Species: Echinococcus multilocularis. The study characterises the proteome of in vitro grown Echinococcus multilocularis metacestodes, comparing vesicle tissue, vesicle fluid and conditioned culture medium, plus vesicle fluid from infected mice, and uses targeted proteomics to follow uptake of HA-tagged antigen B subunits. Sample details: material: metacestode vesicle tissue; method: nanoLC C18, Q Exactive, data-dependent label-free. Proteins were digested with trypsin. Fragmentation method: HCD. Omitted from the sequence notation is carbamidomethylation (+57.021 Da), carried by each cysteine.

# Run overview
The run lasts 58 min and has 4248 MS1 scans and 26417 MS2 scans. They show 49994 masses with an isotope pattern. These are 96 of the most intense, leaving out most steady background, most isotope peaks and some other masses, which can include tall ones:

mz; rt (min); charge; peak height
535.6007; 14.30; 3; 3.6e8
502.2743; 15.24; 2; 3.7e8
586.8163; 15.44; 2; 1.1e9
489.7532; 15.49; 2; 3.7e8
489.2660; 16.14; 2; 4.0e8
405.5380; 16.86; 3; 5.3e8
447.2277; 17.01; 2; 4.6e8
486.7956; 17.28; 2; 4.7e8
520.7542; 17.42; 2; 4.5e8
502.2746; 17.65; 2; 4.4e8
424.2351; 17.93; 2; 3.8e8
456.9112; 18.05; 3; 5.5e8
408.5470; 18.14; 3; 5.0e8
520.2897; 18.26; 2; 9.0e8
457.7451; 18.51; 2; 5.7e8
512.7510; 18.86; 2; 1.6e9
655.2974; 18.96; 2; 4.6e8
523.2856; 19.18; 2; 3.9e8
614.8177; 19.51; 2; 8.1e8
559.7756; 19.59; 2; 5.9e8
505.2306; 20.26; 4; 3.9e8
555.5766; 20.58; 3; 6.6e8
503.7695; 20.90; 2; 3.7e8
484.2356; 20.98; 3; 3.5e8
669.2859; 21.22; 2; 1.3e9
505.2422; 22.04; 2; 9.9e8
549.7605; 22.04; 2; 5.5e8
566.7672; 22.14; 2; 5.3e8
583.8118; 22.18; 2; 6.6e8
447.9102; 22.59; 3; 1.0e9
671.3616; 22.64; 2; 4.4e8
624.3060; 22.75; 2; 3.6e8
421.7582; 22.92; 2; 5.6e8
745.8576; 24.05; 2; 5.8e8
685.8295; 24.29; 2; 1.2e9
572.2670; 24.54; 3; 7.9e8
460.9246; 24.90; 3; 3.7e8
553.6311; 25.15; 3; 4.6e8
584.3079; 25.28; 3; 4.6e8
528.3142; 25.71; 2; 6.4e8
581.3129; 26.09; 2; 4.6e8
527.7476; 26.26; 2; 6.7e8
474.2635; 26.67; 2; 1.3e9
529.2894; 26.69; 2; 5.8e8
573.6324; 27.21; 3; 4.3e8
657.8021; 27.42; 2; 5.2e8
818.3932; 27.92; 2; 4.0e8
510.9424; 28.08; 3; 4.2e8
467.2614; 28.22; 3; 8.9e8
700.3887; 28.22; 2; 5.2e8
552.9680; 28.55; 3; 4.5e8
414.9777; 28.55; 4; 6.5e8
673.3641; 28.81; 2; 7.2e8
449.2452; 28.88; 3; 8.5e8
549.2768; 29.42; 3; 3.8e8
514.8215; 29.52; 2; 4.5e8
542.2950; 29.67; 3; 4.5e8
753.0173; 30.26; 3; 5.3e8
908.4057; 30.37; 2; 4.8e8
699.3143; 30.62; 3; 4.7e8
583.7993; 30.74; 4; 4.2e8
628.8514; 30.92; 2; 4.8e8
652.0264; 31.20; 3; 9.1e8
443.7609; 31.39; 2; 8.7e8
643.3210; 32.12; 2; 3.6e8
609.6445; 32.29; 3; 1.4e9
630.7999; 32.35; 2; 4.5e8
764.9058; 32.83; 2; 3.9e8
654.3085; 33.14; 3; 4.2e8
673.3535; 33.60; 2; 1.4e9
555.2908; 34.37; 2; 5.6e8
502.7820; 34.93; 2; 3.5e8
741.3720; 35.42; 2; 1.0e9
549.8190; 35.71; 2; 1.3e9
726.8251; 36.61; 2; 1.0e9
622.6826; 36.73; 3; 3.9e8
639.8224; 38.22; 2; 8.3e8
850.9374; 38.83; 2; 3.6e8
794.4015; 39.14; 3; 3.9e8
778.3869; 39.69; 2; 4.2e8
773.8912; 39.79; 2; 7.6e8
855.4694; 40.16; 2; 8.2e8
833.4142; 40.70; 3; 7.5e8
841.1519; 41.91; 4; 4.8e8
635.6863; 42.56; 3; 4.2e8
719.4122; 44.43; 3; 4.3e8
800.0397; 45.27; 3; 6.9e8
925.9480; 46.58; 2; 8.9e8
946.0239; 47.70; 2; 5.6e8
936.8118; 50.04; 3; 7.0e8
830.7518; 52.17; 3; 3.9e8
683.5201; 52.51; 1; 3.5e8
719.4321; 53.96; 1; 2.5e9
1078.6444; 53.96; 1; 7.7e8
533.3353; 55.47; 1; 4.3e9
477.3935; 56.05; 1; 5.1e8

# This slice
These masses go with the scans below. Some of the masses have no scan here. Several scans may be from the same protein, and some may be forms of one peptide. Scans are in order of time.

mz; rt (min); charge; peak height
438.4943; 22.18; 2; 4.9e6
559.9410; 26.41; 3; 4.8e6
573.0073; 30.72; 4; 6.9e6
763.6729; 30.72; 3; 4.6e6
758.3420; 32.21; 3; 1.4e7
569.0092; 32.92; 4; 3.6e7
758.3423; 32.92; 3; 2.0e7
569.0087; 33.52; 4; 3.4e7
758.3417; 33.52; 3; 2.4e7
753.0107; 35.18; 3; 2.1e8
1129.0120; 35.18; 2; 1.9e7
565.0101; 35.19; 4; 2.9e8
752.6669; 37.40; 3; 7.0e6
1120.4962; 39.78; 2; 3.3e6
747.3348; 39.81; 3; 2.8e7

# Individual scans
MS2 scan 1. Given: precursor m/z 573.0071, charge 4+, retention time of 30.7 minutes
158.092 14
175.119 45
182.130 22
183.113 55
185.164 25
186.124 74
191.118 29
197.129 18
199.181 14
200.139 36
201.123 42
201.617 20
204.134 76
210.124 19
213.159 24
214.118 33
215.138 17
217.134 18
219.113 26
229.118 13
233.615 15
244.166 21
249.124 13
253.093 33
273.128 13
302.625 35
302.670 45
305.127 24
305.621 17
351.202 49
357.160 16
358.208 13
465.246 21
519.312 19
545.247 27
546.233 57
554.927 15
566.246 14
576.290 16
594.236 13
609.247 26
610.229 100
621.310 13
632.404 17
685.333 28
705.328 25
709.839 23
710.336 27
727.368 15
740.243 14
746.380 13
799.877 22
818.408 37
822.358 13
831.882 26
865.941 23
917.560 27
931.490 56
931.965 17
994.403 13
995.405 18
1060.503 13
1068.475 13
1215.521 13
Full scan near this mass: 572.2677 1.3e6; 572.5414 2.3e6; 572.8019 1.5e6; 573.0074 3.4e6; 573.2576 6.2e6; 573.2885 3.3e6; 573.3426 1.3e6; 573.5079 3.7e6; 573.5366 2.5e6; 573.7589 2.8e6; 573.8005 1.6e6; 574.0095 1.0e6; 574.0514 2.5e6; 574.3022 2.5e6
Proposed sequence: QVM[+15.9949]HDPM[+15.9949]AMRPFMGYNFGK
Reliability: 0.85
From: phosphoenolpyruvate carboxykinase (GTP) (I3NX80)
Matched peaks:
158.092 14 ?
175.119 45 ?
182.130 22 ?
183.113 55 ?
185.164 25 ?
186.124 74 y2-H2O
191.118 29 ?
197.129 18 ?
199.181 14 ?
200.139 36 a2
201.123 42 ?
201.617 20 ?
204.134 76 y2
210.124 19 b2-H2O
213.159 24 ?
214.118 33 ?
215.138 17 ?
217.134 18 ?
219.113 26 ?
229.118 13 ?
233.615 15 ?
244.166 21 ?
249.124 13 ?
253.093 33 ?
273.128 13 ?
302.625 35 ?
302.670 45 ?
305.127 24 b5-H2O(2+)
305.621 17 b5-NH3(2+)
351.202 49 y3
357.160 16 b3-H2O
358.208 13 ?
465.246 21 y4
519.312 19 ?
545.247 27 ?
546.233 57 ?
554.927 15 y14(3+)
566.246 14 ?
576.290 16 ?
594.236 13 ?
609.247 26 b5-H2O
610.229 100 b5-NH3
621.310 13 ?
632.404 17 ?
685.333 28 y6
705.328 25 ?
709.839 23 y12(2+)
710.336 27 y12(2+) 13C
727.368 15 ?
740.243 14 ?
746.380 13 ?
799.877 22 ?
818.408 37 ?
822.358 13 b14-H2O(2+)
831.882 26 y14(2+)
865.941 23 ?
917.560 27 ?
931.490 56 ?
931.965 17 ?
994.403 13 ?
995.405 18 ?
1060.503 13 y9
1068.475 13 ?
1215.521 13 ?

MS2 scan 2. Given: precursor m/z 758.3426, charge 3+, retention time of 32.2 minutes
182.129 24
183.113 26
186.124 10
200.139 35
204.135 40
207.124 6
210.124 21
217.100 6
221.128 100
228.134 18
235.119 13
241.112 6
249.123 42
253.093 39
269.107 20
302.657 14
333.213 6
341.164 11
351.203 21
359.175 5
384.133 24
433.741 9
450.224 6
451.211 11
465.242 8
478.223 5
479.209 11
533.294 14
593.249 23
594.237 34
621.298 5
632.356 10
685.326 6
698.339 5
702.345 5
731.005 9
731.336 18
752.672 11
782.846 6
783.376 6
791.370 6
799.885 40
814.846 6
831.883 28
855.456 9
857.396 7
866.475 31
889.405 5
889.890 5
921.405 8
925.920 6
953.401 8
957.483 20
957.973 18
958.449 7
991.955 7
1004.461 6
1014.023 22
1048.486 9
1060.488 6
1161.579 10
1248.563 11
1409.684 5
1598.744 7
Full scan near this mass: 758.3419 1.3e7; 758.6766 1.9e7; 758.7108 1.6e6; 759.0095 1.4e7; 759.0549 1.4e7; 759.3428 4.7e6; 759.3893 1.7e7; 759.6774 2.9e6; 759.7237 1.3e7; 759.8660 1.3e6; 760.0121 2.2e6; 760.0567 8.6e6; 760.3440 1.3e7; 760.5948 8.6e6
Relative to scan 1, this peptide measures about 15.99 Da lighter. Recurring here: scan 1's y2, y3, y4, y6, y9 and y14(2+).
Proposed sequence: QVMHDPM[+15.9949]AMRPFMGYNFGK
Reliability: 0.50
Next best: QVMHDPMAM[+15.9949]RPFMGYNFGK 0.45; QVMHDPMAMRPFM[+15.9949]GYNFGK 0.05
From: phosphoenolpyruvate carboxykinase (GTP) (I3NX80)
Matched peaks for the first candidate:
182.129 24 ?
183.113 26 ?
186.124 10 y2-H2O
200.139 35 a2
204.135 40 y2
207.124 6 ?
210.124 21 b2-H2O
217.100 6 ?
221.128 100 ?
228.134 18 b2
235.119 13 ?
241.112 6 ?
249.123 42 ?
253.093 39 ?
269.107 20 ?
302.657 14 ?
333.213 6 ?
341.164 11 b3-H2O
351.203 21 y3
359.175 5 b3
384.133 24 MHD internal
433.741 9 ?
450.224 6 ?
451.211 11 ?
465.242 8 y4
478.223 5 b4-H2O
479.209 11 b4-NH3
533.294 14 ?
593.249 23 b5-H2O
594.237 34 b5-NH3
621.298 5 ?
632.356 10 ?
685.326 6 y6
698.339 5 ?
702.345 5 ?
731.005 9 ?
731.336 18 ?
752.672 11 prec-NH3(3+)
782.846 6 ?
783.376 6 ?
791.370 6 ?
799.885 40 y14-CH4SO(2+)
814.846 6 b14-NH3(2+)
831.883 28 y14(2+)
855.456 9 ?
857.396 7 y15-CH4SO(2+)
866.475 31 ?
889.405 5 y15(2+)
889.890 5 ?
921.405 8 ?
925.920 6 ?
953.401 8 b16-NH3(2+)
957.483 20 ?
957.973 18 ?
958.449 7 ?
991.955 7 ?
1004.461 6 ?
1014.023 22 ?
1048.486 9 ?
1060.488 6 y9
1161.579 10 ?
1248.563 11 ?
1409.684 5 ?
1598.744 7 ?

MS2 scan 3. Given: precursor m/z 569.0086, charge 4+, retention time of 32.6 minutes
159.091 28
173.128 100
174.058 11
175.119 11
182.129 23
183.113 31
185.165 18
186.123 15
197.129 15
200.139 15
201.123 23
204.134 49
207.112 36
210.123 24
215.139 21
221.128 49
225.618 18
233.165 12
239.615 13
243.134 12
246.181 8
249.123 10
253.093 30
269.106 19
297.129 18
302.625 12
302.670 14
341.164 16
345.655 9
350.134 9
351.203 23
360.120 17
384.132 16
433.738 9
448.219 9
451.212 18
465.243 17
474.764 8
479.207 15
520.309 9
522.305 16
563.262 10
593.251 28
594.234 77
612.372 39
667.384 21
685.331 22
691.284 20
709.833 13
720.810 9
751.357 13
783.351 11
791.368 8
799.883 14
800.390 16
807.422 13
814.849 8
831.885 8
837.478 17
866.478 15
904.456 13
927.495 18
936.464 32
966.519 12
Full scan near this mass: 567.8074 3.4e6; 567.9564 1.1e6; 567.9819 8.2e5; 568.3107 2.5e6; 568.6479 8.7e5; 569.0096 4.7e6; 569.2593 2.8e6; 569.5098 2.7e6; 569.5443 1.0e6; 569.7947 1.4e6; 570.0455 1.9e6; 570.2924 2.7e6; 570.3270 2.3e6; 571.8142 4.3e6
Against scan 1, the neutral mass is about 15.99 Da lighter. Shared peaks include that scan's y2, y3, y4, y6, y12(2+) and y14(2+).
Proposed sequence: QVMHDPM[+15.9949]AMRPFMGYNFGK
Reliability: 0.55
Next best: QVMHDPMAMRPFM[+15.9949]GYNFGK 0.20; QVMHDPMAM[+15.9949]RPFMGYNFGK 0.15
From: phosphoenolpyruvate carboxykinase (GTP) (I3NX80)
Matched peaks for the first candidate:
159.091 28 ?
173.128 100 ?
174.058 11 ?
175.119 11 ?
182.129 23 ?
183.113 31 ?
185.165 18 ?
186.123 15 y2-H2O
197.129 15 ?
200.139 15 a2
201.123 23 ?
204.134 49 y2
207.112 36 ?
210.123 24 b2-H2O
215.139 21 ?
221.128 49 ?
225.618 18 ?
233.165 12 ?
239.615 13 b4-H2O(2+)
243.134 12 ?
246.181 8 ?
249.123 10 ?
253.093 30 ?
269.106 19 ?
297.129 18 b5-H2O(2+)
302.625 12 ?
302.670 14 ?
341.164 16 b3-H2O
345.655 9 b6-H2O(2+)
350.134 9 ?
351.203 23 y3
360.120 17 DPM[+15.9949] internal
384.132 16 MHD internal
433.738 9 ?
448.219 9 y4-NH3
451.212 18 ?
465.243 17 y4
474.764 8 ?
479.207 15 b4-NH3
520.309 9 ?
522.305 16 ?
563.262 10 ?
593.251 28 b5-H2O
594.234 77 b5-NH3
612.372 39 ?
667.384 21 ?
685.331 22 y6
691.284 20 b6-NH3
709.833 13 y12(2+)
720.810 9 b12-NH3(2+)
751.357 13 y13-CH4SO(2+)
783.351 11 y13(2+)
791.368 8 ?
799.883 14 y14-CH4SO(2+)
800.390 16 y14-CH4SO(2+) 13C
807.422 13 ?
814.849 8 b14-NH3(2+)
831.885 8 y14(2+)
837.478 17 ?
866.478 15 ?
904.456 13 ?
927.495 18 ?
936.464 32 ?
966.519 12 ?

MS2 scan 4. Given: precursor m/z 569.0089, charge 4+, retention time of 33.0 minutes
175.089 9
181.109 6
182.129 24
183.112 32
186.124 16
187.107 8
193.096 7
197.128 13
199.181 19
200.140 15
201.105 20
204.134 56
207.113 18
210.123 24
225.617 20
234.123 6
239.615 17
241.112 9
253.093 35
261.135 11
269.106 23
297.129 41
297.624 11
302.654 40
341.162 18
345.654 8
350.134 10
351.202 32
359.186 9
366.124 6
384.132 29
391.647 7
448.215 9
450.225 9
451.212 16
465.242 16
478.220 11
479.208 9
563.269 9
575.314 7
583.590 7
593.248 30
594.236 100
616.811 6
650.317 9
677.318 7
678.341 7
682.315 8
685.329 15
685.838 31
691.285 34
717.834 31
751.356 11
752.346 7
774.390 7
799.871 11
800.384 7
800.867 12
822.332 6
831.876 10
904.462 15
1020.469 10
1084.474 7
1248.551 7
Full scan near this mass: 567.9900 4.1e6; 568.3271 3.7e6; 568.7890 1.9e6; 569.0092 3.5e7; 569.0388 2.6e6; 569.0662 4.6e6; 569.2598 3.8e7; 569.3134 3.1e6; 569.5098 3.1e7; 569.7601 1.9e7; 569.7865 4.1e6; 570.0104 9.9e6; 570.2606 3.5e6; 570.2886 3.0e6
Against scan 1, the neutral mass is about 15.99 Da lighter. The peaks in common include scan 1's y2, y3, y4, y6 and y14(2+).
Proposed sequence: QVMHDPMAMRPFM[+15.9949]GYNFGK
Reliability: 0.60
Next best: QVMHDPMAM[+15.9949]RPFMGYNFGK 0.30
From: phosphoenolpyruvate carboxykinase (GTP) (I3NX80)
Matched peaks for the first candidate:
175.089 9 ?
181.109 6 ?
182.129 24 ?
183.112 32 ?
186.124 16 y2-H2O
187.107 8 y2-NH3
193.096 7 ?
197.128 13 ?
199.181 19 ?
200.140 15 a2
201.105 20 ?
204.134 56 y2
207.113 18 ?
210.123 24 b2-H2O
225.617 20 ?
234.123 6 ?
239.615 17 b4-H2O(2+)
241.112 9 MH-CO internal
253.093 35 HD internal
261.135 11 ?
269.106 23 MH internal
297.129 41 b5-H2O(2+)
297.624 11 b5-NH3(2+)
302.654 40 ?
341.162 18 b3-H2O
345.654 8 b6-H2O(2+)
350.134 10 ?
351.202 32 y3
359.186 9 AMR internal
366.124 6 ?
384.132 29 MHD internal
391.647 7 ?
448.215 9 y4-NH3
450.225 9 ?
451.212 16 ?
465.242 16 y4
478.220 11 b4-H2O
479.208 9 b4-NH3
563.269 9 ?
575.314 7 ?
583.590 7 ?
593.248 30 b5-H2O
594.236 100 b5-NH3
616.811 6 ?
650.317 9 y11-CH4SO(2+)
677.318 7 ?
678.341 7 ?
682.315 8 y11(2+)
685.329 15 y6
685.838 31 y12-CH4SO(2+)
691.285 34 b6-NH3
717.834 31 y12(2+)
751.356 11 ?
752.346 7 ?
774.390 7 ?
799.871 11 ?
800.384 7 ?
800.867 12 ?
822.332 6 b7-NH3
831.876 10 y14(2+)
904.462 15 ?
1020.469 10 ?
1084.474 7 ?
1248.551 7 ?

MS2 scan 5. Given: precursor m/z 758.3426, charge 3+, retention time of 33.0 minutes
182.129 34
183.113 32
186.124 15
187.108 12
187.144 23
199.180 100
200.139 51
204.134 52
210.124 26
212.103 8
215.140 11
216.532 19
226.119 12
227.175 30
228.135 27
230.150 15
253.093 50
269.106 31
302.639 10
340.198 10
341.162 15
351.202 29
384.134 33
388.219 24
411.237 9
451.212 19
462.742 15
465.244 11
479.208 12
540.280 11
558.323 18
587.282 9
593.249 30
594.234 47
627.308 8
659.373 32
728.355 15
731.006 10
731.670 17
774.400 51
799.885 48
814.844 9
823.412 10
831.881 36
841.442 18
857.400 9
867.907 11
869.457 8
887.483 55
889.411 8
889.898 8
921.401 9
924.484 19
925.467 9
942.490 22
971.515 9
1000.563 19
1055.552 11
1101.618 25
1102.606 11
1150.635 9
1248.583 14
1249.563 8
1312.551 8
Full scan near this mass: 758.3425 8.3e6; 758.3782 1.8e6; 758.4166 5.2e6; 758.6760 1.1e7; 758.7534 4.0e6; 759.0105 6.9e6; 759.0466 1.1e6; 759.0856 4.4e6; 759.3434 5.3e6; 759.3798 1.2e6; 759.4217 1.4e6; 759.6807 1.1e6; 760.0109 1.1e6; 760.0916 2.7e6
Proposed sequence: QVMHDPMAMRPFM[+15.9949]GYNFGK
Reliability: 0.40
Next best: QVMHDPM[+15.9949]AMRPFMGYNFGK 0.25; QVMHDPMAM[+15.9949]RPFMGYNFGK 0.25
From: phosphoenolpyruvate carboxykinase (GTP) (I3NX80)
Matched peaks for the first candidate:
182.129 34 ?
183.113 32 ?
186.124 15 y2-H2O
187.108 12 y2-NH3
187.144 23 ?
199.180 100 ?
200.139 51 a2
204.134 52 y2
210.124 26 b2-H2O
212.103 8 ?
215.140 11 ?
216.532 19 ?
226.119 12 ?
227.175 30 ?
228.135 27 b2
230.150 15 ?
253.093 50 ?
269.106 31 ?
302.639 10 ?
340.198 10 ?
341.162 15 b3-H2O
351.202 29 y3
384.134 33 MHD internal
388.219 24 ?
411.237 9 ?
451.212 19 ?
462.742 15 ?
465.244 11 y4
479.208 12 b4-NH3
540.280 11 ?
558.323 18 ?
587.282 9 PMAMR internal
593.249 30 b5-H2O
594.234 47 b5-NH3
627.308 8 ?
659.373 32 ?
728.355 15 ?
731.006 10 ?
731.670 17 ?
774.400 51 ?
799.885 48 y14-CH4SO(2+)
814.844 9 b14-NH3(2+)
823.412 10 ?
831.881 36 y14(2+)
841.442 18 ?
857.400 9 ?
867.907 11 ?
869.457 8 ?
887.483 55 ?
889.411 8 ?
889.898 8 ?
921.401 9 ?
924.484 19 ?
925.467 9 ?
942.490 22 ?
971.515 9 ?
1000.563 19 ?
1055.552 11 ?
1101.618 25 ?
1102.606 11 ?
1150.635 9 ?
1248.583 14 ?
1249.563 8 ?
1312.551 8 ?

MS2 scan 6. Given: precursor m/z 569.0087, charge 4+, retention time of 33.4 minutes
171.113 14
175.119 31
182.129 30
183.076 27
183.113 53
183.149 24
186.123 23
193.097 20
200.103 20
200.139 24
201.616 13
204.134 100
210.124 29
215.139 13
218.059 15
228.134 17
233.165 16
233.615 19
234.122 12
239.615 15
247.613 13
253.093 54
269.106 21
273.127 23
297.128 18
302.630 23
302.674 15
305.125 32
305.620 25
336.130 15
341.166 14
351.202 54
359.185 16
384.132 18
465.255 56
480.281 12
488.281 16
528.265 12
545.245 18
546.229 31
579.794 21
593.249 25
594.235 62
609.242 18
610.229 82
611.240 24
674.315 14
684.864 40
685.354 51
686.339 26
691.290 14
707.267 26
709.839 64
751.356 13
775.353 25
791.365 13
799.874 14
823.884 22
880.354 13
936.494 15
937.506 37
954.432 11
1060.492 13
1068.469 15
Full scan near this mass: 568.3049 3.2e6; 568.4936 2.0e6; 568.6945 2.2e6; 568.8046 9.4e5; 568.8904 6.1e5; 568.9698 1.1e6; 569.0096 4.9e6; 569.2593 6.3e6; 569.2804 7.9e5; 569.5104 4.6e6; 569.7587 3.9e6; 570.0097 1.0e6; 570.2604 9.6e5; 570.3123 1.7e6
Against scan 1, this peptide measures about 15.99 Da lighter. The peaks in common include that scan's y2, y3, y9 and y12(2+). Moved by the same mass, divided by the ion's charge: scan 1's y14(2+) to 823.88.
Proposed sequence: QVM[+15.9949]HDPMAMRPFMGYNFGK
Reliability: 0.65
Next best: QVMHDPM[+15.9949]AMRPFMGYNFGK 0.20
From: phosphoenolpyruvate carboxykinase (GTP) (I3NX80)
Matched peaks for the first candidate:
171.113 14 ?
175.119 31 ?
182.129 30 ?
183.076 27 ?
183.113 53 ?
183.149 24 ?
186.123 23 y2-H2O
193.097 20 ?
200.103 20 ?
200.139 24 a2
201.616 13 ?
204.134 100 y2
210.124 29 b2-H2O
215.139 13 ?
218.059 15 ?
228.134 17 b2
233.165 16 ?
233.615 19 ?
234.122 12 ?
239.615 15 ?
247.613 13 b4-H2O(2+)
253.093 54 ?
269.106 21 ?
273.127 23 ?
297.128 18 ?
302.630 23 ?
302.674 15 ?
305.125 32 b5-H2O(2+)
305.620 25 b5-NH3(2+)
336.130 15 ?
341.166 14 ?
351.202 54 y3
359.185 16 AMR internal
384.132 18 ?
465.255 56 ?
480.281 12 ?
488.281 16 ?
528.265 12 ?
545.245 18 ?
546.229 31 ?
579.794 21 ?
593.249 25 ?
594.235 62 ?
609.242 18 b5-H2O
610.229 82 b5-NH3
611.240 24 ?
674.315 14 y11(2+)
684.864 40 ?
685.354 51 ?
686.339 26 ?
691.290 14 ?
707.267 26 ?
709.839 64 y12(2+)
751.356 13 ?
775.353 25 y13(2+)
791.365 13 ?
799.874 14 ?
823.884 22 y14(2+)
880.354 13 ?
936.494 15 ?
937.506 37 ?
954.432 11 ?
1060.492 13 y9
1068.469 15 ?

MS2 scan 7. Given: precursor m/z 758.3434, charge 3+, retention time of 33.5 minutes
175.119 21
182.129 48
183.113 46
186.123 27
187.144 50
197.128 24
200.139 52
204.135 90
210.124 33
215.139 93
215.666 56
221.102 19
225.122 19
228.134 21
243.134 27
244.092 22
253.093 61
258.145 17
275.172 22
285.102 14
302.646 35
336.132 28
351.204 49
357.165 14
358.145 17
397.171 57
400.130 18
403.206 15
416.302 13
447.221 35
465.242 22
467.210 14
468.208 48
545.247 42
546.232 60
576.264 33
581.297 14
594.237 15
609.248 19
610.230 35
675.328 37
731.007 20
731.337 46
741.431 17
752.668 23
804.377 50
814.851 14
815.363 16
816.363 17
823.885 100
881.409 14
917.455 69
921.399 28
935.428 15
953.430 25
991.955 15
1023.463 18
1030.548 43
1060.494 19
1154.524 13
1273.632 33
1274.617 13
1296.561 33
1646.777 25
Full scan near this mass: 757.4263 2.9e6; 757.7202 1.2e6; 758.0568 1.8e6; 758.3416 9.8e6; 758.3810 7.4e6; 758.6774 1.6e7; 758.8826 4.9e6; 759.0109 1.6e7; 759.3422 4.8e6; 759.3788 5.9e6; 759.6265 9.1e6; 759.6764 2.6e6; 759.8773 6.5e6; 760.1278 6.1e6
Against scan 1, the neutral mass is about 15.99 Da lighter. Recurring here: scan 1's y2, y3, y4 and y9. Moved by the same mass, divided by the ion's charge: scan 1's y14(2+) to 823.89.
Proposed sequence: QVM[+15.9949]HDPMAMRPFMGYNFGK
Reliability: 0.90
From: phosphoenolpyruvate carboxykinase (GTP) (I3NX80)
Matched peaks:
175.119 21 ?
182.129 48 ?
183.113 46 ?
186.123 27 y2-H2O
187.144 50 ?
197.128 24 ?
200.139 52 a2
204.135 90 y2
210.124 33 b2-H2O
215.139 93 ?
215.666 56 ?
221.102 19 ?
225.122 19 ?
228.134 21 b2
243.134 27 ?
244.092 22 ?
253.093 61 ?
258.145 17 ?
275.172 22 ?
285.102 14 ?
302.646 35 ?
336.132 28 ?
351.204 49 y3
357.165 14 b3-H2O
358.145 17 b3-NH3
397.171 57 ?
400.130 18 M[+15.9949]HD internal
403.206 15 ?
416.302 13 ?
447.221 35 ?
465.242 22 y4
467.210 14 ?
468.208 48 ?
545.247 42 ?
546.232 60 ?
576.264 33 ?
581.297 14 ?
594.237 15 ?
609.248 19 b5-H2O
610.230 35 b5-NH3
675.328 37 ?
731.007 20 ?
731.337 46 ?
741.431 17 ?
752.668 23 prec-NH3(3+)
804.377 50 ?
814.851 14 b14-NH3(2+)
815.363 16 y14-NH3(2+)
816.363 17 y7
823.885 100 y14(2+)
881.409 14 y15(2+)
917.455 69 ?
921.399 28 ?
935.428 15 ?
953.430 25 ?
991.955 15 ?
1023.463 18 y17(2+)
1030.548 43 ?
1060.494 19 y9
1154.524 13 ?
1273.632 33 ?
1274.617 13 ?
1296.561 33 ?
1646.777 25 y14

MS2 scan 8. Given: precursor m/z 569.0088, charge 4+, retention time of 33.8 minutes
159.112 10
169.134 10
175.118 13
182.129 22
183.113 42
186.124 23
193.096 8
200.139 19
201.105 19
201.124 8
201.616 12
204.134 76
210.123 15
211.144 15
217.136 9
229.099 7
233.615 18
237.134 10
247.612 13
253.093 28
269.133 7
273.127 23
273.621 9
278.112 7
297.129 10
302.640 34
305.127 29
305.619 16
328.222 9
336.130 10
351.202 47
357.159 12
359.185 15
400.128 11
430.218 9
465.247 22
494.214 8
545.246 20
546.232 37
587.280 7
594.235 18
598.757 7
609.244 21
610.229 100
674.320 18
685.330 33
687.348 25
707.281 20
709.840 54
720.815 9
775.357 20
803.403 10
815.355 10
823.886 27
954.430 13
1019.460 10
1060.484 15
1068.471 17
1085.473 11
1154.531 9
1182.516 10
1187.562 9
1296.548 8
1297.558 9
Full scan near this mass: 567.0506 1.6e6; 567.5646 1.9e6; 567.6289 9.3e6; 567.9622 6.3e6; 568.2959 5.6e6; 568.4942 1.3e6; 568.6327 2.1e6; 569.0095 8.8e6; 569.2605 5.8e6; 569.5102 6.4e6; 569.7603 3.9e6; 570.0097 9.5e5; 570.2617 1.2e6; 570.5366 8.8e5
Same neutral mass as scan 7, at another charge and at about the same time. Recurring here: that scan's y2, y3, y4, y9 and y14(2+).
Proposed sequence: QVM[+15.9949]HDPMAMRPFMGYNFGK
Reliability: 0.99
From: phosphoenolpyruvate carboxykinase (GTP) (I3NX80)
Matched peaks:
159.112 10 ?
169.134 10 ?
175.118 13 ?
182.129 22 ?
183.113 42 ?
186.124 23 y2-H2O
193.096 8 ?
200.139 19 a2
201.105 19 PM-CO internal
201.124 8 ?
201.616 12 ?
204.134 76 y2
210.123 15 b2-H2O
211.144 15 ?
217.136 9 ?
229.099 7 PM internal
233.615 18 ?
237.134 10 ?
247.612 13 b4-H2O(2+)
253.093 28 HD internal
269.133 7 ?
273.127 23 ?
273.621 9 ?
278.112 7 YN internal
297.129 10 ?
302.640 34 ?
305.127 29 b5-H2O(2+)
305.619 16 b5-NH3(2+)
328.222 9 ?
336.130 10 ?
351.202 47 y3
357.159 12 b3-H2O
359.185 15 AMR internal
400.128 11 M[+15.9949]HD internal
430.218 9 ?
465.247 22 y4
494.214 8 b4-H2O
545.246 20 ?
546.232 37 ?
587.280 7 PMAMR internal
594.235 18 ?
598.757 7 b10-NH3(2+)
609.244 21 b5-H2O
610.229 100 b5-NH3
674.320 18 y11(2+)
685.330 33 y6
687.348 25 ?
707.281 20 b6-NH3
709.840 54 y12(2+)
720.815 9 b12-NH3(2+)
775.357 20 y13(2+)
803.403 10 ?
815.355 10 ?
823.886 27 y14(2+)
954.430 13 ?
1019.460 10 ?
1060.484 15 y9
1068.471 17 ?
1085.473 11 ?
1154.531 9 ?
1182.516 10 ?
1187.562 9 ?
1296.548 8 ?
1297.558 9 ?

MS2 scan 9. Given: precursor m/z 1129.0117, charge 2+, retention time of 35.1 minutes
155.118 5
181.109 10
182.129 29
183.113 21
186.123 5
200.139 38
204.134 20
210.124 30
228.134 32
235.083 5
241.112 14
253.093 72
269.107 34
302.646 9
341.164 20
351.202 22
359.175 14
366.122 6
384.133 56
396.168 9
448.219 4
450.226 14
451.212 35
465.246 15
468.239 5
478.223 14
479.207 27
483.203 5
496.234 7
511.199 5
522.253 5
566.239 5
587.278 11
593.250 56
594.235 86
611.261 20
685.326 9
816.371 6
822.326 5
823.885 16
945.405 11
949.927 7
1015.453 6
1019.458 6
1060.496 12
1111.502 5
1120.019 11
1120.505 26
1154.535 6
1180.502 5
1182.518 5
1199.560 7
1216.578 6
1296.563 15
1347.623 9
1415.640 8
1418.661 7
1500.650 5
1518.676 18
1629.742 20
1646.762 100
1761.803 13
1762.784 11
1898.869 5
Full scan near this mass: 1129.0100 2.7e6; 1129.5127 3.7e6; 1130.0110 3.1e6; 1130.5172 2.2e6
Relative to scan 8, the neutral mass is about 16.00 Da lighter. Shared peaks include scan 8's y2, y3, y4, y6, y9 and y14(2+).
Proposed sequence: QVMHDPMAMRPFMGYNFGK
Reliability: 0.99
From: phosphoenolpyruvate carboxykinase (GTP) (I3NX80)
Matched peaks:
155.118 5 ?
181.109 10 ?
182.129 29 ?
183.113 21 ?
186.123 5 y2-H2O
200.139 38 a2
204.134 20 y2
210.124 30 b2-H2O
228.134 32 b2
235.083 5 ?
241.112 14 MH-CO internal
253.093 72 HD internal
269.107 34 MH internal
302.646 9 ?
341.164 20 b3-H2O
351.202 22 y3
359.175 14 b3
366.122 6 ?
384.133 56 MHD internal
396.168 9 ?
448.219 4 y4-NH3
450.226 14 ?
451.212 35 ?
465.246 15 y4
468.239 5 a4
478.223 14 b4-H2O
479.207 27 b4-NH3
483.203 5 VMHD internal
496.234 7 b4
511.199 5 ?
522.253 5 ?
566.239 5 ?
587.278 11 PMAMR internal
593.250 56 b5-H2O
594.235 86 b5-NH3
611.261 20 b5
685.326 9 y6
816.371 6 y7
822.326 5 b7-NH3
823.885 16 y14(2+)
945.405 11 b16-NH3(2+)
949.927 7 y16(2+)
1015.453 6 y17(2+)
1019.458 6 ?
1060.496 12 y9
1111.502 5 ?
1120.019 11 prec-H2O(2+)
1120.505 26 prec-NH3(2+)
1154.535 6 ?
1180.502 5 b10-NH3
1182.518 5 ?
1199.560 7 y10-NH3
1216.578 6 ?
1296.563 15 ?
1347.623 9 y11
1415.640 8 ?
1418.661 7 y12
1500.650 5 ?
1518.676 18 ?
1629.742 20 ?
1646.762 100 y14
1761.803 13 y15
1762.784 11 ?
1898.869 5 y16

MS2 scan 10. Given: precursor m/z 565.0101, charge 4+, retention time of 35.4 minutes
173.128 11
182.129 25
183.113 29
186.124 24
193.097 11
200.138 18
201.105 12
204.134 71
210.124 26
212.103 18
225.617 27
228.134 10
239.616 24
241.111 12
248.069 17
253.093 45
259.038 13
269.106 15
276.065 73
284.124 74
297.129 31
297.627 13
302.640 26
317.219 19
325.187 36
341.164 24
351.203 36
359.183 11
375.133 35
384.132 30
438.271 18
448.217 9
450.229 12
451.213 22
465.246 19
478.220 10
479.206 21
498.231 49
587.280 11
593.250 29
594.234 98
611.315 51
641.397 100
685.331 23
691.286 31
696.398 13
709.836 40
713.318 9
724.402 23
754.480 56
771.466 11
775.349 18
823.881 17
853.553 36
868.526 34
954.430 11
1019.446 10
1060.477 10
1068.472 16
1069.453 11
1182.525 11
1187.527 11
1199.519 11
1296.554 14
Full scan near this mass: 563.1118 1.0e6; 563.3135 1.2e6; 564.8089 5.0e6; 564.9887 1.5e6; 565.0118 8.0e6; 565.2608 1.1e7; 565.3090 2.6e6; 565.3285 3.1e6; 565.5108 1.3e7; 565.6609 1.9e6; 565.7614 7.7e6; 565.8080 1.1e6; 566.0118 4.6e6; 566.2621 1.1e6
The same neutral mass as scan 9, at another charge and at about the same time. Shared peaks include scan 9's b2, y2, y3, y4, y6, y9 and y14(2+).
Proposed sequence: QVMHDPMAMRPFMGYNFGK
Reliability: 0.99
From: phosphoenolpyruvate carboxykinase (GTP) (I3NX80)
Matched peaks:
173.128 11 ?
182.129 25 ?
183.113 29 ?
186.124 24 y2-H2O
193.097 11 ?
200.138 18 a2
201.105 12 ?
204.134 71 y2
210.124 26 b2-H2O
212.103 18 ?
225.617 27 ?
228.134 10 b2
239.616 24 b4-H2O(2+)
241.111 12 ?
248.069 17 ?
253.093 45 ?
259.038 13 ?
269.106 15 ?
276.065 73 ?
284.124 74 ?
297.129 31 b5-H2O(2+)
297.627 13 ?
302.640 26 ?
317.219 19 ?
325.187 36 ?
341.164 24 b3-H2O
351.203 36 y3
359.183 11 AMR internal
375.133 35 ?
384.132 30 MHD internal
438.271 18 ?
448.217 9 y4-NH3
450.229 12 ?
451.213 22 ?
465.246 19 y4
478.220 10 b4-H2O
479.206 21 b4-NH3
498.231 49 ?
587.280 11 PMAMR internal
593.250 29 b5-H2O
594.234 98 b5-NH3
611.315 51 ?
641.397 100 ?
685.331 23 y6
691.286 31 b6-NH3
696.398 13 ?
709.836 40 y12(2+)
713.318 9 ?
724.402 23 ?
754.480 56 ?
771.466 11 ?
775.349 18 y13(2+)
823.881 17 y14(2+)
853.553 36 ?
868.526 34 ?
954.430 11 ?
1019.446 10 ?
1060.477 10 y9
1068.472 16 ?
1069.453 11 ?
1182.525 11 ?
1187.527 11 ?
1199.519 11 ?
1296.554 14 ?

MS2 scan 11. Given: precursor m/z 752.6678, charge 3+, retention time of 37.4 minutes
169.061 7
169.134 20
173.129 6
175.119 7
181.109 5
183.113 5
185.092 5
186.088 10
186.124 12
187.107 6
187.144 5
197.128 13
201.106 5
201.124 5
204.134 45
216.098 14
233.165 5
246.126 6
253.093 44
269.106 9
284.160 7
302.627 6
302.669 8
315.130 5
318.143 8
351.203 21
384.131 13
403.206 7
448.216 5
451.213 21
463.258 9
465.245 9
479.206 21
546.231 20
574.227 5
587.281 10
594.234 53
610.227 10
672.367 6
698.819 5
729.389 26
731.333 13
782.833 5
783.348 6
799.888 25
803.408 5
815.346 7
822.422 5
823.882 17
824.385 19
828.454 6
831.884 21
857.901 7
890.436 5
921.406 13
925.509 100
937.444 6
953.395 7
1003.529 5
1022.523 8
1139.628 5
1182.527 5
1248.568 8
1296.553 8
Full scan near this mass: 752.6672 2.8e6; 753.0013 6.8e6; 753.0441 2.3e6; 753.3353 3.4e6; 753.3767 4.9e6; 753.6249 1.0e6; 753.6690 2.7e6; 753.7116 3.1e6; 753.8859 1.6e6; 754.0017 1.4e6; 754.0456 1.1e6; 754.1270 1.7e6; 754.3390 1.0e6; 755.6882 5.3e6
Proposed sequence: [-17.0265]-QVMHDPMAMRPFM[+15.9949]GYNFGK
Reliability: 0.45
Next best: [-17.0265]-QVMHDPMAM[+15.9949]RPFMGYNFGK 0.25; [-17.0265]-QVMHDPM[+15.9949]AMRPFMGYNFGK 0.20
From: phosphoenolpyruvate carboxykinase (GTP) (I3NX80)
Matched peaks for the first candidate:
169.061 7 ?
169.134 20 ?
173.129 6 ?
175.119 7 ?
181.109 5 ?
183.113 5 a2
185.092 5 ?
186.088 10 ?
186.124 12 y2-H2O
187.107 6 y2-NH3
187.144 5 ?
197.128 13 ?
201.106 5 ?
201.124 5 ?
204.134 45 y2
216.098 14 ?
233.165 5 ?
246.126 6 ?
253.093 44 ?
269.106 9 ?
284.160 7 ?
302.627 6 ?
302.669 8 ?
315.130 5 ?
318.143 8 ?
351.203 21 y3
384.131 13 MHD internal
403.206 7 ?
448.216 5 y4-NH3
451.213 21 a4
463.258 9 ?
465.245 9 y4
479.206 21 b4
546.231 20 ?
574.227 5 ?
587.281 10 PMAMR internal
594.234 53 b5
610.227 10 ?
672.367 6 ?
698.819 5 ?
729.389 26 ?
731.333 13 prec-CH4SO(3+)
782.833 5 ?
783.348 6 y13(2+)
799.888 25 y14-CH4SO(2+)
803.408 5 ?
815.346 7 y7-NH3
822.422 5 ?
823.882 17 ?
824.385 19 ?
828.454 6 ?
831.884 21 y14(2+)
857.901 7 ?
890.436 5 ?
921.406 13 ?
925.509 100 ?
937.444 6 ?
953.395 7 b16(2+)
1003.529 5 ?
1022.523 8 ?
1139.628 5 ?
1182.527 5 ?
1248.568 8 ?
1296.553 8 ?

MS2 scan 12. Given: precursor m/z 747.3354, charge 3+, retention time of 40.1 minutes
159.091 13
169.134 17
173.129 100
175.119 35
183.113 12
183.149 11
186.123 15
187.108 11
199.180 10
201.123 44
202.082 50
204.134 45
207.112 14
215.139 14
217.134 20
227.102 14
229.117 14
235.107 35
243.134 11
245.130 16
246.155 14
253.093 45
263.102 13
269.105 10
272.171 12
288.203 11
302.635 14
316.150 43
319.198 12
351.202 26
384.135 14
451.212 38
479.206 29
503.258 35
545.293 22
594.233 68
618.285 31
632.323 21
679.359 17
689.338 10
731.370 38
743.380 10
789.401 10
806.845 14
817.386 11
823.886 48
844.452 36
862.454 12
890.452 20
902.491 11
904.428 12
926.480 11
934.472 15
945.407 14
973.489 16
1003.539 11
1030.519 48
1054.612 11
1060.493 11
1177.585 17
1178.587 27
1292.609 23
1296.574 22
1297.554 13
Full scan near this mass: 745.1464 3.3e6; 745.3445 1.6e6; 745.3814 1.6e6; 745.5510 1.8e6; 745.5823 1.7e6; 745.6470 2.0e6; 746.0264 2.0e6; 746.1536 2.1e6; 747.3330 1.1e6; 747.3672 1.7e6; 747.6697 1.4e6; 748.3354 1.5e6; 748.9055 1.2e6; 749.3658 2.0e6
Relative to scan 9, the neutral mass is about 17.02 Da lighter. Recurring here: scan 9's y2, y3, y9 and y14(2+). Moved by the same mass: scan 9's b4 to 479.21, b5 to 594.23.
Proposed sequence: [-17.0265]-QVMHDPMAMRPFMGYNFGK
Reliability: 0.90
From: phosphoenolpyruvate carboxykinase (GTP) (I3NX80)
Matched peaks:
159.091 13 ?
169.134 17 ?
173.129 100 ?
175.119 35 ?
183.113 12 a2
183.149 11 ?
186.123 15 y2-H2O
187.108 11 y2-NH3
199.180 10 ?
201.123 44 ?
202.082 50 ?
204.134 45 y2
207.112 14 ?
215.139 14 ?
217.134 20 ?
227.102 14 ?
229.117 14 ?
235.107 35 ?
243.134 11 ?
245.130 16 ?
246.155 14 ?
253.093 45 ?
263.102 13 ?
269.105 10 ?
272.171 12 ?
288.203 11 ?
302.635 14 ?
316.150 43 ?
319.198 12 ?
351.202 26 y3
384.135 14 ?
451.212 38 a4
479.206 29 b4
503.258 35 ?
545.293 22 ?
594.233 68 b5
618.285 31 ?
632.323 21 ?
679.359 17 ?
689.338 10 ?
731.370 38 ?
743.380 10 ?
789.401 10 ?
806.845 14 b14(2+)
817.386 11 ?
823.886 48 y14(2+)
844.452 36 ?
862.454 12 ?
890.452 20 ?
902.491 11 ?
904.428 12 ?
926.480 11 ?
934.472 15 ?
945.407 14 b16(2+)
973.489 16 ?
1003.539 11 ?
1030.519 48 ?
1054.612 11 ?
1060.493 11 y9
1177.585 17 ?
1178.587 27 ?
1292.609 23 ?
1296.574 22 ?
1297.554 13 ?
Further peaks fit a co-eluting peptide: SIDFGELLDQEAR [z=2] - 175.12 (y1), 201.12 (b2), 246.16 (y2), 316.15 (b3), 503.26 (y4), 618.29 (y5), 731.37 (y6), 844.45 (y7), 973.49 (y8), 1030.52 (y9), 1177.59 (y10), 1292.61 (y11)

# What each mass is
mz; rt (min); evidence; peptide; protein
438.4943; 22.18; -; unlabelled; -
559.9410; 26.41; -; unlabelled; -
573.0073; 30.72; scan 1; QVM[+15.9949]HDPM[+15.9949]AMRPFMGYNFGK; phosphoenolpyruvate carboxykinase (GTP) (I3NX80)
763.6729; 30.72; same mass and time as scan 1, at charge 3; QVM[+15.9949]HDPM[+15.9949]AMRPFMGYNFGK; phosphoenolpyruvate carboxykinase (GTP) (I3NX80)
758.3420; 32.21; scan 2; QVMHDPM[+15.9949]AMRPFMGYNFGK (site uncertain); phosphoenolpyruvate carboxykinase (GTP) (I3NX80)
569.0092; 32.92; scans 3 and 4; QVMHDPMAMRPFM[+15.9949]GYNFGK (site uncertain); phosphoenolpyruvate carboxykinase (GTP) (I3NX80)
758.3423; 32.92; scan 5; QVMHDPMAMRPFM[+15.9949]GYNFGK (site uncertain); phosphoenolpyruvate carboxykinase (GTP) (I3NX80)
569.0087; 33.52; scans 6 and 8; QVM[+15.9949]HDPMAMRPFMGYNFGK; phosphoenolpyruvate carboxykinase (GTP) (I3NX80)
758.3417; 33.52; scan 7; QVM[+15.9949]HDPMAMRPFMGYNFGK; phosphoenolpyruvate carboxykinase (GTP) (I3NX80)
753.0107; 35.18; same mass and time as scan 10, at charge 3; QVMHDPMAMRPFMGYNFGK; phosphoenolpyruvate carboxykinase (GTP) (I3NX80)
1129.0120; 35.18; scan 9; QVMHDPMAMRPFMGYNFGK; phosphoenolpyruvate carboxykinase (GTP) (I3NX80)
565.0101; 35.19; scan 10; QVMHDPMAMRPFMGYNFGK; phosphoenolpyruvate carboxykinase (GTP) (I3NX80)
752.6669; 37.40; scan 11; [-17.0265]-QVMHDPMAMRPFM[+15.9949]GYNFGK (site uncertain); phosphoenolpyruvate carboxykinase (GTP) (I3NX80)
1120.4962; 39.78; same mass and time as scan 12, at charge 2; [-17.0265]-QVMHDPMAMRPFMGYNFGK; phosphoenolpyruvate carboxykinase (GTP) (I3NX80)
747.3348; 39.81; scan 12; [-17.0265]-QVMHDPMAMRPFMGYNFGK; phosphoenolpyruvate carboxykinase (GTP) (I3NX80)